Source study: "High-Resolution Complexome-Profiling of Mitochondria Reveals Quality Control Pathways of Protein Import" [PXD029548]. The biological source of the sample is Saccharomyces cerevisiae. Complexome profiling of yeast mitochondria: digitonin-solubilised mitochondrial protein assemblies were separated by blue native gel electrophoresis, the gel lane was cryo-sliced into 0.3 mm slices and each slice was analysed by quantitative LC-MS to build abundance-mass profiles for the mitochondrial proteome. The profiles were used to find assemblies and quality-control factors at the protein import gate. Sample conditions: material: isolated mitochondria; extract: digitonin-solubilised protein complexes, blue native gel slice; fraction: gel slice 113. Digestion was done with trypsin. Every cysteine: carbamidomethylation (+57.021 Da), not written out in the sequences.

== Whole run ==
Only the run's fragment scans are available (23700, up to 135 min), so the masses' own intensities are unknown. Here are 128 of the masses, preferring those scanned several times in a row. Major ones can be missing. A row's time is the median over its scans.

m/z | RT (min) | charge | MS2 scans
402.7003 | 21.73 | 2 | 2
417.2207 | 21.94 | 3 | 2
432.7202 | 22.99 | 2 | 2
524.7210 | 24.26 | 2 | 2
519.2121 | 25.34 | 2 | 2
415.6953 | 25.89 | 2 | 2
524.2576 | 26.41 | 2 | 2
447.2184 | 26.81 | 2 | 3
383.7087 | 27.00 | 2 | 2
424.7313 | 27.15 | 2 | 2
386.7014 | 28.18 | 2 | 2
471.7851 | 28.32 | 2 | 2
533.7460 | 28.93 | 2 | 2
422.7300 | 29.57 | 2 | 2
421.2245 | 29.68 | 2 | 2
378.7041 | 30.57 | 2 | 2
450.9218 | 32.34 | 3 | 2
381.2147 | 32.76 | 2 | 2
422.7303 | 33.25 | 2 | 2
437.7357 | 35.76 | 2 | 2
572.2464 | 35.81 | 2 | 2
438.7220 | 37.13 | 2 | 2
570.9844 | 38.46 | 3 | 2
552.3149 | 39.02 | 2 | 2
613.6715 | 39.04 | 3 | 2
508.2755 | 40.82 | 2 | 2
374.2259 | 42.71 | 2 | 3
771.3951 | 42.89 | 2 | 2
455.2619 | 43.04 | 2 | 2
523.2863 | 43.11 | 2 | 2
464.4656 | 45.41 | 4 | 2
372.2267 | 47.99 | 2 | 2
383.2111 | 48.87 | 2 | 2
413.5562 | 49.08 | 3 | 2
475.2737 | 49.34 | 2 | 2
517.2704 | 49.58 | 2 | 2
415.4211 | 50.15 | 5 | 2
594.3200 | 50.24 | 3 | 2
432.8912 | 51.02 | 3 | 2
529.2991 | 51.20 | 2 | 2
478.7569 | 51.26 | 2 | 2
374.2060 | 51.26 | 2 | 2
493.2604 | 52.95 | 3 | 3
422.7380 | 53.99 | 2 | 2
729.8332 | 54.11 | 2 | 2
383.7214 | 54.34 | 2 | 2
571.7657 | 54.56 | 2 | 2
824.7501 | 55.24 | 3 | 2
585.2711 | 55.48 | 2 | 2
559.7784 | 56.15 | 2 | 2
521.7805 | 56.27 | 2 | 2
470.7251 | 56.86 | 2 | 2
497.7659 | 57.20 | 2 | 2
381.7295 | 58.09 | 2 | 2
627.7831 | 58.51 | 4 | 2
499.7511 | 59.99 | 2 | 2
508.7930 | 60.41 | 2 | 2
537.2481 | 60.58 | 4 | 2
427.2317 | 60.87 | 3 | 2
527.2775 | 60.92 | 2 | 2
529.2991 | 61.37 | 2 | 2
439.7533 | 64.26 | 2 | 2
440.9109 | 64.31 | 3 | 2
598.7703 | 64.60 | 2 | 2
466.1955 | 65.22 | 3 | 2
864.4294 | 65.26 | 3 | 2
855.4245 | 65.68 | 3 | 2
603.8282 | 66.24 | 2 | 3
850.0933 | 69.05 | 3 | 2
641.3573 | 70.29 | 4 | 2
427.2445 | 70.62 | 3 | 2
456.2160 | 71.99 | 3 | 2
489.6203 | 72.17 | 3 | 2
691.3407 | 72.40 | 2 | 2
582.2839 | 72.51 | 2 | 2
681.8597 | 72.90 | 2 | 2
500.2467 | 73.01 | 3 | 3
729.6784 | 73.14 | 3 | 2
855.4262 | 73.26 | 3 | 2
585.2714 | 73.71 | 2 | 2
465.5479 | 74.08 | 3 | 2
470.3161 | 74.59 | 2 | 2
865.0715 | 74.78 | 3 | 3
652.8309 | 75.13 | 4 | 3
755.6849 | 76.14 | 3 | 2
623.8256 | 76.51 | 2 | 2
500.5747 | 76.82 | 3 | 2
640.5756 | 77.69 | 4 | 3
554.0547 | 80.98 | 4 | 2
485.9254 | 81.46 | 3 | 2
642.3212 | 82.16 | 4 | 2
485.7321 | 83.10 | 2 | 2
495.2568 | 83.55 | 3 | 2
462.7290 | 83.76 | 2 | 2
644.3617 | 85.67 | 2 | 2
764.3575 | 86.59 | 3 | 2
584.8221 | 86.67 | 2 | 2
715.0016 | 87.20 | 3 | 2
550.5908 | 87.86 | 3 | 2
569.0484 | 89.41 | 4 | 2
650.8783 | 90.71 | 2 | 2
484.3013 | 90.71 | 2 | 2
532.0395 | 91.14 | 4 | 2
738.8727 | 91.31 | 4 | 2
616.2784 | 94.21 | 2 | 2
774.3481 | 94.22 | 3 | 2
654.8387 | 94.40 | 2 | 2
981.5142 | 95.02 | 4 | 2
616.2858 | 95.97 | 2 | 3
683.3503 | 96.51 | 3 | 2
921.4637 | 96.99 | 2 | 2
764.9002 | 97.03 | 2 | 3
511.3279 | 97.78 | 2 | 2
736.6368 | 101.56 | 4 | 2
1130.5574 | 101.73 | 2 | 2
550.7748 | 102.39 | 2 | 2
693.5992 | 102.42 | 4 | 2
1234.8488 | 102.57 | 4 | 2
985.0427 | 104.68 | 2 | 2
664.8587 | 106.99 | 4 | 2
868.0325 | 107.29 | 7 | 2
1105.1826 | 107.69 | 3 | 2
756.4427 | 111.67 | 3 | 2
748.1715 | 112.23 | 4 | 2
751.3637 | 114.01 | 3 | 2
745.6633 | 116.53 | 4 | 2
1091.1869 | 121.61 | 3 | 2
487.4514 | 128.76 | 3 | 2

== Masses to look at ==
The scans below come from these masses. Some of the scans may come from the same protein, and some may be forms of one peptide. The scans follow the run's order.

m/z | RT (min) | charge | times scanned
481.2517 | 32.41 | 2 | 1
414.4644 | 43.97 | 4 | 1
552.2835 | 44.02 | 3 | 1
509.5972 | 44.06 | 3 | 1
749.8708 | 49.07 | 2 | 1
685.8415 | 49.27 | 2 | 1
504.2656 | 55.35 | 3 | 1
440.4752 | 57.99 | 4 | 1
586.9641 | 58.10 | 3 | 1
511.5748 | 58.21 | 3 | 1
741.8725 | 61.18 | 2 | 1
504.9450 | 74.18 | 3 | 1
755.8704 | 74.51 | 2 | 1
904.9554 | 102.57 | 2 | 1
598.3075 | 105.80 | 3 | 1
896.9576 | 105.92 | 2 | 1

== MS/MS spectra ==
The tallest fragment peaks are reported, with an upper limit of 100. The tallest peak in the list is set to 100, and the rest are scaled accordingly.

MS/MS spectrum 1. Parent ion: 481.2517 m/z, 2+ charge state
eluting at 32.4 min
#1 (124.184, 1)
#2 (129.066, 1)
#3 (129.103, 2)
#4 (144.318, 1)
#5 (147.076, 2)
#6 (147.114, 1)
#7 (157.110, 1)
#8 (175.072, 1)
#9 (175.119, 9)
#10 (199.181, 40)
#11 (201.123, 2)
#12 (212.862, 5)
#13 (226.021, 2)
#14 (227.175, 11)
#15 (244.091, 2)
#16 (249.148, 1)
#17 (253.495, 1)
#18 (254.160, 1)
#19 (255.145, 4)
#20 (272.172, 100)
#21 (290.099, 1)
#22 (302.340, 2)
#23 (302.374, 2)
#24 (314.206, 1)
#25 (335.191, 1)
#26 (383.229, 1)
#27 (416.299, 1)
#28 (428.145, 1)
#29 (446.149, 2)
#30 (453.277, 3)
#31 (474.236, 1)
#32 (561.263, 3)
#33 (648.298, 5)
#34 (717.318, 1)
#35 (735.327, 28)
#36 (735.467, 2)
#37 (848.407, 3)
What it could be:
- LLSSSSDPR: 99%
Peak assignments: 175.119 [y1]; 272.172 [y2]; 474.236 [y4]; 561.263 [y5]; 648.298 [y6]; 735.327 [y7]; 848.407 [y8]; 227.175 [b2]; 314.206 [b3]; 157.110 [y1-H2O]; 254.160 [y2-H2O]; 255.145 [y2-NH3]; 717.318 [y7-H2O]; 383.229 [b4-H2O]; 199.181 [a2]; 147.076 [int. SS-CO]; 175.072 [int. SS]; 201.123 [int. LS]; 290.099 [int. SSD]

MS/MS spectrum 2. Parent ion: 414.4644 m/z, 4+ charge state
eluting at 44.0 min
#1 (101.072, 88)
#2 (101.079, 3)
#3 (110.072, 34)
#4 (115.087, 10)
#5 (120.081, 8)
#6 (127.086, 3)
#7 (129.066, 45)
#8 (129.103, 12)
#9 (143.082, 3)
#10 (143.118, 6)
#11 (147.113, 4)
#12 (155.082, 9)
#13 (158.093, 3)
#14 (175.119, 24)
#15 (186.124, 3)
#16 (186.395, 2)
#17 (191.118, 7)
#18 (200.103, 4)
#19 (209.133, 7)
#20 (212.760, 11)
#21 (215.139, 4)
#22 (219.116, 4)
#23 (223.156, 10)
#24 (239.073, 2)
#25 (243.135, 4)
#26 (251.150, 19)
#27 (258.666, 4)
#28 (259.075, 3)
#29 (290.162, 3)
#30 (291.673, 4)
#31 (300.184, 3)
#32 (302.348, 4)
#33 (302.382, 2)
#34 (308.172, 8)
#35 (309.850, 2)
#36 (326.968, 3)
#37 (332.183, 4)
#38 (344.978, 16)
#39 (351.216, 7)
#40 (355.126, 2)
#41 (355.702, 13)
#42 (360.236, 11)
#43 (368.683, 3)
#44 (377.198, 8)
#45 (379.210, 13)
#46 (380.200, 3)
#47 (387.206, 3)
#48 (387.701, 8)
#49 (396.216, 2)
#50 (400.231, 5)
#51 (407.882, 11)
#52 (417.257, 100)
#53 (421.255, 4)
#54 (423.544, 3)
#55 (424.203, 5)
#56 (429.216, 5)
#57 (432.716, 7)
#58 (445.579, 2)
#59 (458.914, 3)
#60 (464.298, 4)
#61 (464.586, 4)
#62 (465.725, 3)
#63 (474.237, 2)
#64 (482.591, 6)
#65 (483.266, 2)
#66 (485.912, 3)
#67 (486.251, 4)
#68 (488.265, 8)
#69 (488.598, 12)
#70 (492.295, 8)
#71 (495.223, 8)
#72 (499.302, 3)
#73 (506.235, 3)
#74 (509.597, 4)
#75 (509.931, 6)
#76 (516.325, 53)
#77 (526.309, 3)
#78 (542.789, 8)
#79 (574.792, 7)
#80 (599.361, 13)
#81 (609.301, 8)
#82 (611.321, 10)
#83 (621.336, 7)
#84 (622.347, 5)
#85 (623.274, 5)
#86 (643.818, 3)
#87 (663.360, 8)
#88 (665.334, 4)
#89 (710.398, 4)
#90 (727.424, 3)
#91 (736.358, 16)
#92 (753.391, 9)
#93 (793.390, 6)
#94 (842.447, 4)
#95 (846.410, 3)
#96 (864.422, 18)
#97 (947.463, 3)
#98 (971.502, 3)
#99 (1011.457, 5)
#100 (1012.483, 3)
What it could be:
- GAAGIHLEDQM(+15.99)VGGKR: 99%
Peak assignments: 175.119 [y1]; 360.236 [y3]; 417.257 [y4]; 209.133 [y4++]; 516.325 [y5]; 258.666 [y5++]; 663.360 [y6]; 332.183 [y6++]; 396.216 [y7++]; 574.792 [y10++]; 429.216 [y11+++]; 509.597 [y14+++]; 129.066 [b2]; 200.103 [b3]; 864.422 [b9]; 432.716 [b9++]; 158.093 [y1-NH3]; 400.231 [y4-NH3]; 499.302 [y5-NH3]; 599.361 [y6-CH4SO]; 300.184 [y6-CH4SO++]; 727.424 [y7-CH4SO]; 387.701 [y7-NH3++]; 842.447 [y8-CH4SO]; 542.789 [y10-CH4SO++]; 846.410 [b9-H2O]; 101.072 [a2]; 115.087 [int. AA-CO]; 143.082 [int. AA]; 186.124 [int. GK]; 215.139 [int. LE-CO]; 223.156 [int. IH-CO]; 243.135 [int. LE]; 251.150 [int. IH]; 308.172 [int. GIH]; 379.210 [int. AGIH]; 421.255 [int. GIHL]; 495.223 [int. HLED]; 110.072 [imm H]; 509.931 [y14+++ isotope]

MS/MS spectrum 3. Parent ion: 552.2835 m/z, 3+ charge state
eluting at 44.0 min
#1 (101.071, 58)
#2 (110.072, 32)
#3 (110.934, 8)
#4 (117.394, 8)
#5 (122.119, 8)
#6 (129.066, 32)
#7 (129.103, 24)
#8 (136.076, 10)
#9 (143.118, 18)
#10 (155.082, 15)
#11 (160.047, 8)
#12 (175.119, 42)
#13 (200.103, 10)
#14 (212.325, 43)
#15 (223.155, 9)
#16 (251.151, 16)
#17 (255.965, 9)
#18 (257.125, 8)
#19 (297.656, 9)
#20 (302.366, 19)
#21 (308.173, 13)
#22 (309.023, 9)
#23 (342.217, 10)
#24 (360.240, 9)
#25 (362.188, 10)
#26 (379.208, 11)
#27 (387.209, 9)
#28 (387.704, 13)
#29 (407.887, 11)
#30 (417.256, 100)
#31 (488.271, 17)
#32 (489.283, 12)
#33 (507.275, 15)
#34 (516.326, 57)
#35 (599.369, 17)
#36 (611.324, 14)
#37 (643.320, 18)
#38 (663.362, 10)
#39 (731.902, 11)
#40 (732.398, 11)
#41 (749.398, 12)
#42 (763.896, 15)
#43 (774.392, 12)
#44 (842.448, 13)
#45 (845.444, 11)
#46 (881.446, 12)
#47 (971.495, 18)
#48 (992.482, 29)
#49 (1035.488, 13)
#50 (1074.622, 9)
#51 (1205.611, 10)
The same neutral mass as scan 2, at another charge and at about the same time. The peaks in common include that scan's b2, b3, y1, y3, y4, y5 and y6.
What it could be:
- GAAGIHLEDQM(+15.99)VGGKR: 99%
Peak assignments: 175.119 [y1]; 360.240 [y3]; 417.256 [y4]; 516.326 [y5]; 663.362 [y6]; 1035.488 [y9]; 643.320 [y11++]; 763.896 [y14++]; 129.066 [b2]; 200.103 [b3]; 257.125 [b4]; 507.275 [b6]; 749.398 [b8]; 992.482 [b10]; 774.392 [y7-NH3]; 387.704 [y7-NH3++]; 842.448 [y8-CH4SO]; 971.495 [y9-CH4SO]; 611.324 [y11-CH4SO++]; 101.071 [a2]; 223.155 [int. IH-CO]; 251.151 [int. IH]; 308.173 [int. GIH]; 342.217 [int. VGGK]; 379.208 [int. AGIH]; 110.072 [imm H]

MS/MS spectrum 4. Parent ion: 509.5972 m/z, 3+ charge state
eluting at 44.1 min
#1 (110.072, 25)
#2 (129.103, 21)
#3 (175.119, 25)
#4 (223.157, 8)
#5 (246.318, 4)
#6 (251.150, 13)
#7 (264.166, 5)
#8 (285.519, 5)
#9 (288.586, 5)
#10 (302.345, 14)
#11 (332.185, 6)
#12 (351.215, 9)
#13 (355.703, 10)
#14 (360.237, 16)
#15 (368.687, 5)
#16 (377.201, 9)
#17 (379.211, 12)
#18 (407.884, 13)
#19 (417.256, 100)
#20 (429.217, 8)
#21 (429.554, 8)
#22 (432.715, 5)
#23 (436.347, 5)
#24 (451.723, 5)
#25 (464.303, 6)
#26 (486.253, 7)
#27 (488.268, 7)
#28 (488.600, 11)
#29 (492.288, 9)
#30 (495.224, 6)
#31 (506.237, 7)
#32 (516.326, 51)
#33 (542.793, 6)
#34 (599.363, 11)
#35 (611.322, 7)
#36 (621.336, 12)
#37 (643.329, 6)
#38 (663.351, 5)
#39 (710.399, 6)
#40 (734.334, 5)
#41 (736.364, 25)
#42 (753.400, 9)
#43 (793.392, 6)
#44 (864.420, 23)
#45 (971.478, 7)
Compared with scan 2, the neutral mass is about 128.06 Da lighter. Shared peaks include that scan's y1, y3, y4, y5, y6, y6++ and y11+++. Shifted by that mass, divided by the ion's charge: scan 2's b9 to 736.364 (b7 here), b9++ to 368.687 (b7++ here).
What it could be:
- AGIHLEDQM(+15.99)VGGKR: 99%
Peak assignments: 175.119 [y1]; 360.237 [y3]; 417.256 [y4]; 516.326 [y5]; 663.351 [y6]; 332.185 [y6++]; 643.329 [y11++]; 429.217 [y11+++]; 379.211 [b4]; 492.288 [b5]; 621.336 [b6]; 736.364 [b7]; 368.687 [b7++]; 864.420 [b8]; 432.715 [b8++]; 506.237 [b9++]; 599.363 [y6-CH4SO]; 611.322 [y11-CH4SO++]; 351.215 [a4]; 464.303 [a5]; 488.268 [prec-CH4SO+++]; 223.157 [int. IH-CO]; 251.150 [int. IH]; 495.224 [int. HLED]; 110.072 [imm H]; 429.554 [y11+++ isotope]; 488.600 [prec-CH4SO+++ isotope]

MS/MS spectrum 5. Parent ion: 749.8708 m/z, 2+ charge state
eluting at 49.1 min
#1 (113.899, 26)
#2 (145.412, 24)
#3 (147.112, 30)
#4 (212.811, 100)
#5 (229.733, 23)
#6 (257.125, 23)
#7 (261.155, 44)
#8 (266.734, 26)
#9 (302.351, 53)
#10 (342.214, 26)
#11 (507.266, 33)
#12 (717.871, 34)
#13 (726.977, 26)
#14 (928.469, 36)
Relative to scan 3, this peptide measures about 156.10 Da lighter. The peaks in common include that scan's b4 and b6. Shifted by that mass: scan 3's y4 to 261.155 (y3 here).
What it could be:
- GAAGIHLEDQM(+15.99)VGGK: 90%
Peak assignments: 147.112 [y1]; 261.155 [y3]; 257.125 [b4]; 507.266 [b6]; 342.214 [y4-H2O]; 928.469 [y9-CH4SO]; 717.871 [prec-CH4SO++]

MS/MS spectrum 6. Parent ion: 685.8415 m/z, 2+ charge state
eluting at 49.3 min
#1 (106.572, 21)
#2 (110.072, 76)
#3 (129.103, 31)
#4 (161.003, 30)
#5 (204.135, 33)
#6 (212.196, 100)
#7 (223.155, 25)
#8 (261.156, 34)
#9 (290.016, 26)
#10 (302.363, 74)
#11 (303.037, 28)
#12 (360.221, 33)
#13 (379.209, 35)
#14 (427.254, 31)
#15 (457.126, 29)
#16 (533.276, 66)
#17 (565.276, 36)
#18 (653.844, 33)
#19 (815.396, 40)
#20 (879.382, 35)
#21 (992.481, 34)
Against scan 4, the neutral mass is about 156.10 Da lighter. The peaks in common include scan 4's b4. Shifted by that mass, divided by the ion's charge: scan 4's y3 to 204.135 (y2 here), y4 to 261.156 (y3 here), y5 to 360.221 (y4 here), y11++ to 565.276 (y10++ here).
What it could be:
- AGIHLEDQM(+15.99)VGGK: 99%
Peak assignments: 204.135 [y2]; 261.156 [y3]; 360.221 [y4]; 879.382 [y8]; 992.481 [y9]; 565.276 [y10++]; 379.209 [b4]; 129.103 [y1-H2O]; 653.844 [prec-CH4SO++]; 110.072 [imm H]

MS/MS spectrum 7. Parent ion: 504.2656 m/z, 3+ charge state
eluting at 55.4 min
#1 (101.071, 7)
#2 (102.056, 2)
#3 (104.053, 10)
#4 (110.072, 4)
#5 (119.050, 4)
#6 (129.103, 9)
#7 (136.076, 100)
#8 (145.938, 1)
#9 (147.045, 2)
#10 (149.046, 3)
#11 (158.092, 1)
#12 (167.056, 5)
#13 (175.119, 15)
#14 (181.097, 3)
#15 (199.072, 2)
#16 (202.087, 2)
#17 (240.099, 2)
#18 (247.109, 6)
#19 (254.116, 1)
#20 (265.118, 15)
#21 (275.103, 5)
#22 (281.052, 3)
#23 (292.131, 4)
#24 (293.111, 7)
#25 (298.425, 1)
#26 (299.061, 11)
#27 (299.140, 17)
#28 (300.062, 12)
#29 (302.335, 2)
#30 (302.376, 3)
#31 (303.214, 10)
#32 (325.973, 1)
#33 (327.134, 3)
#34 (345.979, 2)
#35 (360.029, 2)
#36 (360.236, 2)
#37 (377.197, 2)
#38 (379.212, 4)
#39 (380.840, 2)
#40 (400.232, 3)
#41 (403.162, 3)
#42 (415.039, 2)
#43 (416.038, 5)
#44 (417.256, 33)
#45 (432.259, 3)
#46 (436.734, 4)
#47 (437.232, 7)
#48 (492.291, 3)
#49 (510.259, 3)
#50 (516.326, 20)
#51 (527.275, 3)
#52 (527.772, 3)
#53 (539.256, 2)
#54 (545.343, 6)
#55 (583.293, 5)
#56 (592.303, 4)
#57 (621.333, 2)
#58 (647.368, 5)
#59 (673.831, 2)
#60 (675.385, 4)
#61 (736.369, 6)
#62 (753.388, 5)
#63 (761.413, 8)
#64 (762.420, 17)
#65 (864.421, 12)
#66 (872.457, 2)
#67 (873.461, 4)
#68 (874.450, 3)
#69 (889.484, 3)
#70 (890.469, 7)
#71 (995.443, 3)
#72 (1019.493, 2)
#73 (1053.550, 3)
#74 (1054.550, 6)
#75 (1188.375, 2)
Relative to scan 4, this peptide measures about 15.99 Da lighter. Recurring here: that scan's b5, b6, b7, b8, y1, y3, y4 and y5. Shifted by that mass: that scan's y6 to 647.368.
What it could be:
- AGIHLEDQMVGGKR: 99%
Peak assignments: 175.119 [y1]; 303.214 [y2]; 360.236 [y3]; 417.256 [y4]; 516.326 [y5]; 647.368 [y6]; 1019.493 [y9]; 510.259 [y9++]; 379.212 [b4]; 492.291 [b5]; 621.333 [b6]; 736.369 [b7]; 864.421 [b8]; 158.092 [y1-NH3]; 400.232 [y4-NH3]; 539.256 [b10-NH3++]; 101.071 [a2]; 102.056 [imm E]; 104.053 [imm M]; 110.072 [imm H]

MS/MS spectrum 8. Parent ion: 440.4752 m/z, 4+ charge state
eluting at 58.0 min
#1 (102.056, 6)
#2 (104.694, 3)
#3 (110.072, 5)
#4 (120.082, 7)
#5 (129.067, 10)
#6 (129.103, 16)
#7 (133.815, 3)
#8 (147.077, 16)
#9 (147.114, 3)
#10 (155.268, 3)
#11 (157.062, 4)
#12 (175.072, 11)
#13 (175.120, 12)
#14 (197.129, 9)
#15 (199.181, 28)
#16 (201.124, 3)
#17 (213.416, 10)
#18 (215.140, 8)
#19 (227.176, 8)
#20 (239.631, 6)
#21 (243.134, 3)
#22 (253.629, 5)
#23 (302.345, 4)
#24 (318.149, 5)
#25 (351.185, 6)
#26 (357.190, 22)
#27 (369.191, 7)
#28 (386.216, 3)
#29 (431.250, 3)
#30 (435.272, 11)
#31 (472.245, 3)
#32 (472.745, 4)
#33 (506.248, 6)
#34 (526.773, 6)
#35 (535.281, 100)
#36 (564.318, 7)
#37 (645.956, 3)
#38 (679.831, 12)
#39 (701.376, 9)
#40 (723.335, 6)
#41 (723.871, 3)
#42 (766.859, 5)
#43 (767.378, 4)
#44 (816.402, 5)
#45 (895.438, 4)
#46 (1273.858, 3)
What it could be:
- LLSSSSDPRDHEFIR: 99%
Peak assignments: 175.120 [y1]; 435.272 [y3]; 564.318 [y4]; 701.376 [y5]; 351.185 [y5++]; 816.402 [y6]; 535.281 [y8++]; 357.190 [y8+++]; 679.831 [y11++]; 723.335 [y12++]; 766.859 [y13++]; 227.176 [b2]; 472.245 [b9++]; 526.773 [y8-NH3++]; 199.181 [a2]; 147.077 [int. SS-CO]; 157.062 [int. SS-H2O]; 175.072 [int. SS]; 201.124 [int. LS]; 369.191 [int. DPR]; 506.248 [int. PRDH]; 102.056 [imm E]; 110.072 [imm H]; 120.082 [imm F]

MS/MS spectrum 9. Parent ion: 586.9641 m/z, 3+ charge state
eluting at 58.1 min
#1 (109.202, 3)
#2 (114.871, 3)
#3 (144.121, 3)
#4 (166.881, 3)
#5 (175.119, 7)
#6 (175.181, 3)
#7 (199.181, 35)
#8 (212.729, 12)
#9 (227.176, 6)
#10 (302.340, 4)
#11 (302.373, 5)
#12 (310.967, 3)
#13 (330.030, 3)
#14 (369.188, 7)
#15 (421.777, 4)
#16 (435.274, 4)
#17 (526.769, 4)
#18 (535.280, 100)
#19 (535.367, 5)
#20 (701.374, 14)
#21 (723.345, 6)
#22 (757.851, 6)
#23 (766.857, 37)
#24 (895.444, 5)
The same neutral mass as scan 8, in a different charge state and at about the same time. Shared peaks include scan 8's b2, y1, y3, y5, y8++, y12++ and y13++.
What it could be:
- LLSSSSDPRDHEFIR: 90%
Peak assignments: 175.119 [y1]; 435.274 [y3]; 701.374 [y5]; 535.280 [y8++]; 723.345 [y12++]; 766.857 [y13++]; 227.176 [b2]; 526.769 [y8-NH3++]; 757.851 [y13-H2O++]; 199.181 [a2]; 369.188 [int. DPR]

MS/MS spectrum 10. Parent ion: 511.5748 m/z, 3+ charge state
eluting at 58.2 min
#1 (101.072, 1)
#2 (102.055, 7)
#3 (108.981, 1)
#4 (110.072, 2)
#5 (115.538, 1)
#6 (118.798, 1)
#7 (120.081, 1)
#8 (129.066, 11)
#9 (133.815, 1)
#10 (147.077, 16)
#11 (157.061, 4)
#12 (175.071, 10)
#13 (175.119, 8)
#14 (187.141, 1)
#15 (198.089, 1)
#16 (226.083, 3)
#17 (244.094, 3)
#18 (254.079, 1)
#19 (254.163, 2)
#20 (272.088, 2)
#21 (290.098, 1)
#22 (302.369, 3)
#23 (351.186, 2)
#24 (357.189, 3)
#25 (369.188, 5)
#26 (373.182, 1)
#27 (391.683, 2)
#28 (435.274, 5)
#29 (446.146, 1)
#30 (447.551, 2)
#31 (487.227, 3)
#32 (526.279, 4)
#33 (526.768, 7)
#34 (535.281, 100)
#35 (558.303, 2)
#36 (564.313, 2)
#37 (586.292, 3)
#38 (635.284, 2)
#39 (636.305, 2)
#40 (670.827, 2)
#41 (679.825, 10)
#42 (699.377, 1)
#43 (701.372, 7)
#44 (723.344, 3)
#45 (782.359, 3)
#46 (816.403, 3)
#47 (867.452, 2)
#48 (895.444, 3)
Relative to scan 9, the neutral mass is about 226.17 Da lighter. Recurring here: that scan's y1, y3, y5, y8++ and y12++.
What it could be:
- SSSSDPRDHEFIR: 99%
Peak assignments: 175.119 [y1]; 435.274 [y3]; 564.313 [y4]; 701.372 [y5]; 351.186 [y5++]; 816.403 [y6]; 535.281 [y8++]; 636.305 [y10++]; 679.825 [y11++]; 723.344 [y12++]; 175.071 [b2]; 526.279 [y8-H2O++]; 526.768 [y8-NH3++]; 670.827 [y11-H2O++]; 157.061 [b2-H2O]; 244.094 [b3-H2O]; 147.077 [a2]; 254.163 [int. PR]; 272.088 [int. SSD-H2O]; 290.098 [int. SSD]; 369.188 [int. DPR]; 782.359 [int. PRDHEF]; 102.055 [imm E]; 110.072 [imm H]; 120.081 [imm F]

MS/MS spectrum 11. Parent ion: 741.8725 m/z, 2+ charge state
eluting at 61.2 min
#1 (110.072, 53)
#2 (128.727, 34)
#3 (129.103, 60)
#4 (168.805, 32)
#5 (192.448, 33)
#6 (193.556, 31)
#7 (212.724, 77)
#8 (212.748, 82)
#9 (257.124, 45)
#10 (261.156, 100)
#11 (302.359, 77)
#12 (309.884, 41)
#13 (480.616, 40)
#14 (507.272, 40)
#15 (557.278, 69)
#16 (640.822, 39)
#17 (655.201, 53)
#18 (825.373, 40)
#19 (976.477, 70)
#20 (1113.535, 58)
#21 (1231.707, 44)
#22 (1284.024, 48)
Compared with scan 5, the neutral mass is about 16.00 Da lighter. Shared peaks include scan 5's b4, b6 and y3.
What it could be:
- GAAGIHLEDQMVGGK: 90%
Peak assignments: 261.156 [y3]; 976.477 [y9]; 1113.535 [y10]; 557.278 [y10++]; 257.124 [b4]; 507.272 [b6]; 129.103 [y1-H2O]; 110.072 [imm H]

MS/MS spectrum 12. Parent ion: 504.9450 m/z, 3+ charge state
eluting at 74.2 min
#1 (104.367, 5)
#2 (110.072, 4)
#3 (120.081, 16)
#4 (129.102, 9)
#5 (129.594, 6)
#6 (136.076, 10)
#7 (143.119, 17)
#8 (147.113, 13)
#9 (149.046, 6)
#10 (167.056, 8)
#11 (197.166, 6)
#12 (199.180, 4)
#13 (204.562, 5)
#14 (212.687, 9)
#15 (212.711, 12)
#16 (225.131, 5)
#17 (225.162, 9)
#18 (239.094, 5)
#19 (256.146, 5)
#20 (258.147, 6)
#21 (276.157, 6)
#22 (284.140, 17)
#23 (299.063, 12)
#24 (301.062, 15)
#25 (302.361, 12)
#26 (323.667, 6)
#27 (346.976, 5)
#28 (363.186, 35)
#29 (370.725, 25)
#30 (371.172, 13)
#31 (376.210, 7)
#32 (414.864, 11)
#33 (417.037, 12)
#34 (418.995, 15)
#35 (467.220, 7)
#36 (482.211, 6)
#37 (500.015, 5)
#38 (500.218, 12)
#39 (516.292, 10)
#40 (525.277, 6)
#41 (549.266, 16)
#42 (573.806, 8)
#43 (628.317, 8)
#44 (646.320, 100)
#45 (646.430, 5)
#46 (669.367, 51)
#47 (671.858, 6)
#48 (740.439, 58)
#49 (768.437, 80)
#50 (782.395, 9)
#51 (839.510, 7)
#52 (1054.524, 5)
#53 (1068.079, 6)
What it could be:
- GIIRDNVVPWSEK: 99%
Peak assignments: 147.113 [y1]; 276.157 [y2]; 363.186 [y3]; 549.266 [y4]; 646.320 [y5]; 323.667 [y5++]; 671.858 [y11++]; 669.367 [b6]; 768.437 [b7]; 129.102 [y1-H2O]; 258.147 [y2-H2O]; 376.210 [b7-NH3++]; 143.119 [a2]; 740.439 [a7]; 256.146 [int. PW-CO]; 284.140 [int. PW]; 371.172 [int. PWS]

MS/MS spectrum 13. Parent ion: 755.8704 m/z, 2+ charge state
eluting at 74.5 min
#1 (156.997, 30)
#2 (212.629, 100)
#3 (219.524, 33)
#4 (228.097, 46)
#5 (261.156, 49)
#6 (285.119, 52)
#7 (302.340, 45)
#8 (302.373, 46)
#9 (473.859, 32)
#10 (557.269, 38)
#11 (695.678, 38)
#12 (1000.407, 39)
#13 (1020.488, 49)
What it could be:
- (+27.99)-GAAGIHLEDQMVGGK: 40%
Peak assignments: 261.156 [y3]; 557.269 [y10++]; 228.097 [b3]; 285.119 [b4]; 1020.488 [b10]

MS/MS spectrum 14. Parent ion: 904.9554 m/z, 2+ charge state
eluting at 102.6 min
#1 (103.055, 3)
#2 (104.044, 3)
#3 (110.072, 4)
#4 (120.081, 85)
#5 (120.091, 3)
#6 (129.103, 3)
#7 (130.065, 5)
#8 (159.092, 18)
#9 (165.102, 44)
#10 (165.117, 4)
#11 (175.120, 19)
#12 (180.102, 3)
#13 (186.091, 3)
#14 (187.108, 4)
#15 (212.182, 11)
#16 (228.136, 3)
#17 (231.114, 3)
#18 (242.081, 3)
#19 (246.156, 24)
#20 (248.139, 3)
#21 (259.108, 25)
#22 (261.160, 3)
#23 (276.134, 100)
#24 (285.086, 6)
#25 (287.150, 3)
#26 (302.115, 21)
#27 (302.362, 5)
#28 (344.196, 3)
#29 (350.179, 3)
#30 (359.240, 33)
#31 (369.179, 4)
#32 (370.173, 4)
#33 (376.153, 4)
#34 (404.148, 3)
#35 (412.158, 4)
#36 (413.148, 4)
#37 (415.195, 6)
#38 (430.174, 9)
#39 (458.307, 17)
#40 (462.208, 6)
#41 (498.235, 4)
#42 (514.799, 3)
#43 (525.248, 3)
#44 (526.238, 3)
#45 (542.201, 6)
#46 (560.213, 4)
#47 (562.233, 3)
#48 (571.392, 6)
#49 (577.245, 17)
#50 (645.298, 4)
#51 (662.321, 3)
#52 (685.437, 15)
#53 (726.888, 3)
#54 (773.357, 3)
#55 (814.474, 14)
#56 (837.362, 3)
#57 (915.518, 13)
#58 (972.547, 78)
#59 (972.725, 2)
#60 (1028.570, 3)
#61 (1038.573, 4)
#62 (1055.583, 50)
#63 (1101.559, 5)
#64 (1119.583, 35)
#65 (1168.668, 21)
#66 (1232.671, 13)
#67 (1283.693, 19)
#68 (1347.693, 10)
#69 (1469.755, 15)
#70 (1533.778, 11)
What it could be:
- FQWDIM(+15.99)GTENLVIAR: 99%
Peak assignments: 175.120 [y1]; 246.156 [y2]; 359.240 [y3]; 458.307 [y4]; 571.392 [y5]; 685.437 [y6]; 814.474 [y7]; 915.518 [y8]; 972.547 [y9]; 1119.583 [y10]; 1232.671 [y11]; 1347.693 [y12]; 1533.778 [y13]; 276.134 [b2]; 462.208 [b3]; 577.245 [b4]; 837.362 [b6]; 1055.583 [y10-CH4SO]; 1101.559 [y10-H2O]; 1168.668 [y11-CH4SO]; 1283.693 [y12-CH4SO]; 259.108 [b2-NH3]; 560.213 [b4-NH3]; 773.357 [b6-CH4SO]; 248.139 [a2]; 228.136 [int. NL]; 302.115 [int. WD]; 376.153 [int. DIM(+15.99)]; 415.195 [int. WDI]; 430.174 [int. QWD]; 562.233 [int. WDIM(+15.99)]; 120.081 [imm F]; 159.092 [imm W]

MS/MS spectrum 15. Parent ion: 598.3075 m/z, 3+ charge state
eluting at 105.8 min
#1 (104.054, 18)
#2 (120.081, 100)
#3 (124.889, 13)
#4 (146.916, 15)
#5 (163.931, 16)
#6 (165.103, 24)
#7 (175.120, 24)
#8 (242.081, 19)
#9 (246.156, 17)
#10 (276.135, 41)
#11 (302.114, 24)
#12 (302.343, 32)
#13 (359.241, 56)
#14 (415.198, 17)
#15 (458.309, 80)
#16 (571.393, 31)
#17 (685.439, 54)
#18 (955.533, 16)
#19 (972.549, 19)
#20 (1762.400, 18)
Against scan 14, the neutral mass is about 16.00 Da lighter. The peaks in common include scan 14's b2, y1, y2, y3, y4, y5, y6 and y9.
What it could be:
- FQWDIMGTENLVIAR: 99%
Peak assignments: 175.120 [y1]; 246.156 [y2]; 359.241 [y3]; 458.309 [y4]; 571.393 [y5]; 685.439 [y6]; 972.549 [y9]; 276.135 [b2]; 302.114 [int. WD]; 415.198 [int. WDI]; 104.054 [imm M]; 120.081 [imm F]

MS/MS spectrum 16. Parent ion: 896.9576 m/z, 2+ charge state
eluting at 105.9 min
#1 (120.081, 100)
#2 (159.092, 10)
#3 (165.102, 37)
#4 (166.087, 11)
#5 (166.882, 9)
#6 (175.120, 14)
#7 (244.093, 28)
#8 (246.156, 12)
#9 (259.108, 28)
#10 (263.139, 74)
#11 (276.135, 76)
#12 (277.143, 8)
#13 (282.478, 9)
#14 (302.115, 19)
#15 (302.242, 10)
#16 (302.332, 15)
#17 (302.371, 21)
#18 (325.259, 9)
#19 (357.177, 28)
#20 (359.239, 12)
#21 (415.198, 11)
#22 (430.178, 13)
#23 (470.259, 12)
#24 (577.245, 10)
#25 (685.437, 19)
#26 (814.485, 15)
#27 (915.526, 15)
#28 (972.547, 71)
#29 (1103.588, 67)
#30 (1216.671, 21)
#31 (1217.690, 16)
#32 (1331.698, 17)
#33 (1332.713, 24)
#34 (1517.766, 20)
The same neutral mass as scan 15, at another charge and at about the same time. The peaks in common include that scan's b2, y1, y2, y3, y6 and y9.
What it could be:
- FQWDIMGTENLVIAR: 99%
Peak assignments: 175.120 [y1]; 246.156 [y2]; 359.239 [y3]; 685.437 [y6]; 814.485 [y7]; 915.526 [y8]; 972.547 [y9]; 1103.588 [y10]; 1216.671 [y11]; 1331.698 [y12]; 1517.766 [y13]; 276.135 [b2]; 577.245 [b4]; 259.108 [b2-NH3]; 244.093 [int. EN]; 302.115 [int. WD]; 357.177 [int. ENL]; 415.198 [int. WDI]; 120.081 [imm F]; 159.092 [imm W]; 1332.713 [y12 isotope]

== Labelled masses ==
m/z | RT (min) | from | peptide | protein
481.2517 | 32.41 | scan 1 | LLSSSSDPR | ICL2
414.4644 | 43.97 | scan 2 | GAAGIHLEDQM(+15.99)VGGKR | ICL2
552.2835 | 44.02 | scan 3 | GAAGIHLEDQM(+15.99)VGGKR | ICL2
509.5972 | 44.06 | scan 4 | AGIHLEDQM(+15.99)VGGKR | ICL2
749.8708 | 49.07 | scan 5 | GAAGIHLEDQM(+15.99)VGGK | ICL2
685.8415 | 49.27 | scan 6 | AGIHLEDQM(+15.99)VGGK | ICL2
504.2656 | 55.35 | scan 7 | AGIHLEDQMVGGKR | ICL2
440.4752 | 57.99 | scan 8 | LLSSSSDPRDHEFIR | ICL2
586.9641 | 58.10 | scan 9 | LLSSSSDPRDHEFIR | ICL2
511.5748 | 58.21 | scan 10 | SSSSDPRDHEFIR | ICL2
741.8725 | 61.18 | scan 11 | GAAGIHLEDQMVGGK | ICL2
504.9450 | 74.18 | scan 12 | GIIRDNVVPWSEK | ICL2
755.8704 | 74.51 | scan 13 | (+27.99)-GAAGIHLEDQMVGGK (only a guess) | ICL2, if the peptide is right
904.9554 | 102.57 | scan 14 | FQWDIM(+15.99)GTENLVIAR | ICL2
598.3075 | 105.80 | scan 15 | FQWDIMGTENLVIAR | ICL2
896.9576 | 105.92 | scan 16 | FQWDIMGTENLVIAR | ICL2

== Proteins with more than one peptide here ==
- Scans 1, 2, 3, 4, 5, 6, 7, 8, 9, 10, 11, 12, 14, 15 and 16: 9 peptides of Mitochondrial 2-methylisocitrate lyase ICL2 (ICL2, Q12031). These scans cover residues 222-237, 261-275 and 283-310 of its 575 residues. Scan 13 may belong here too.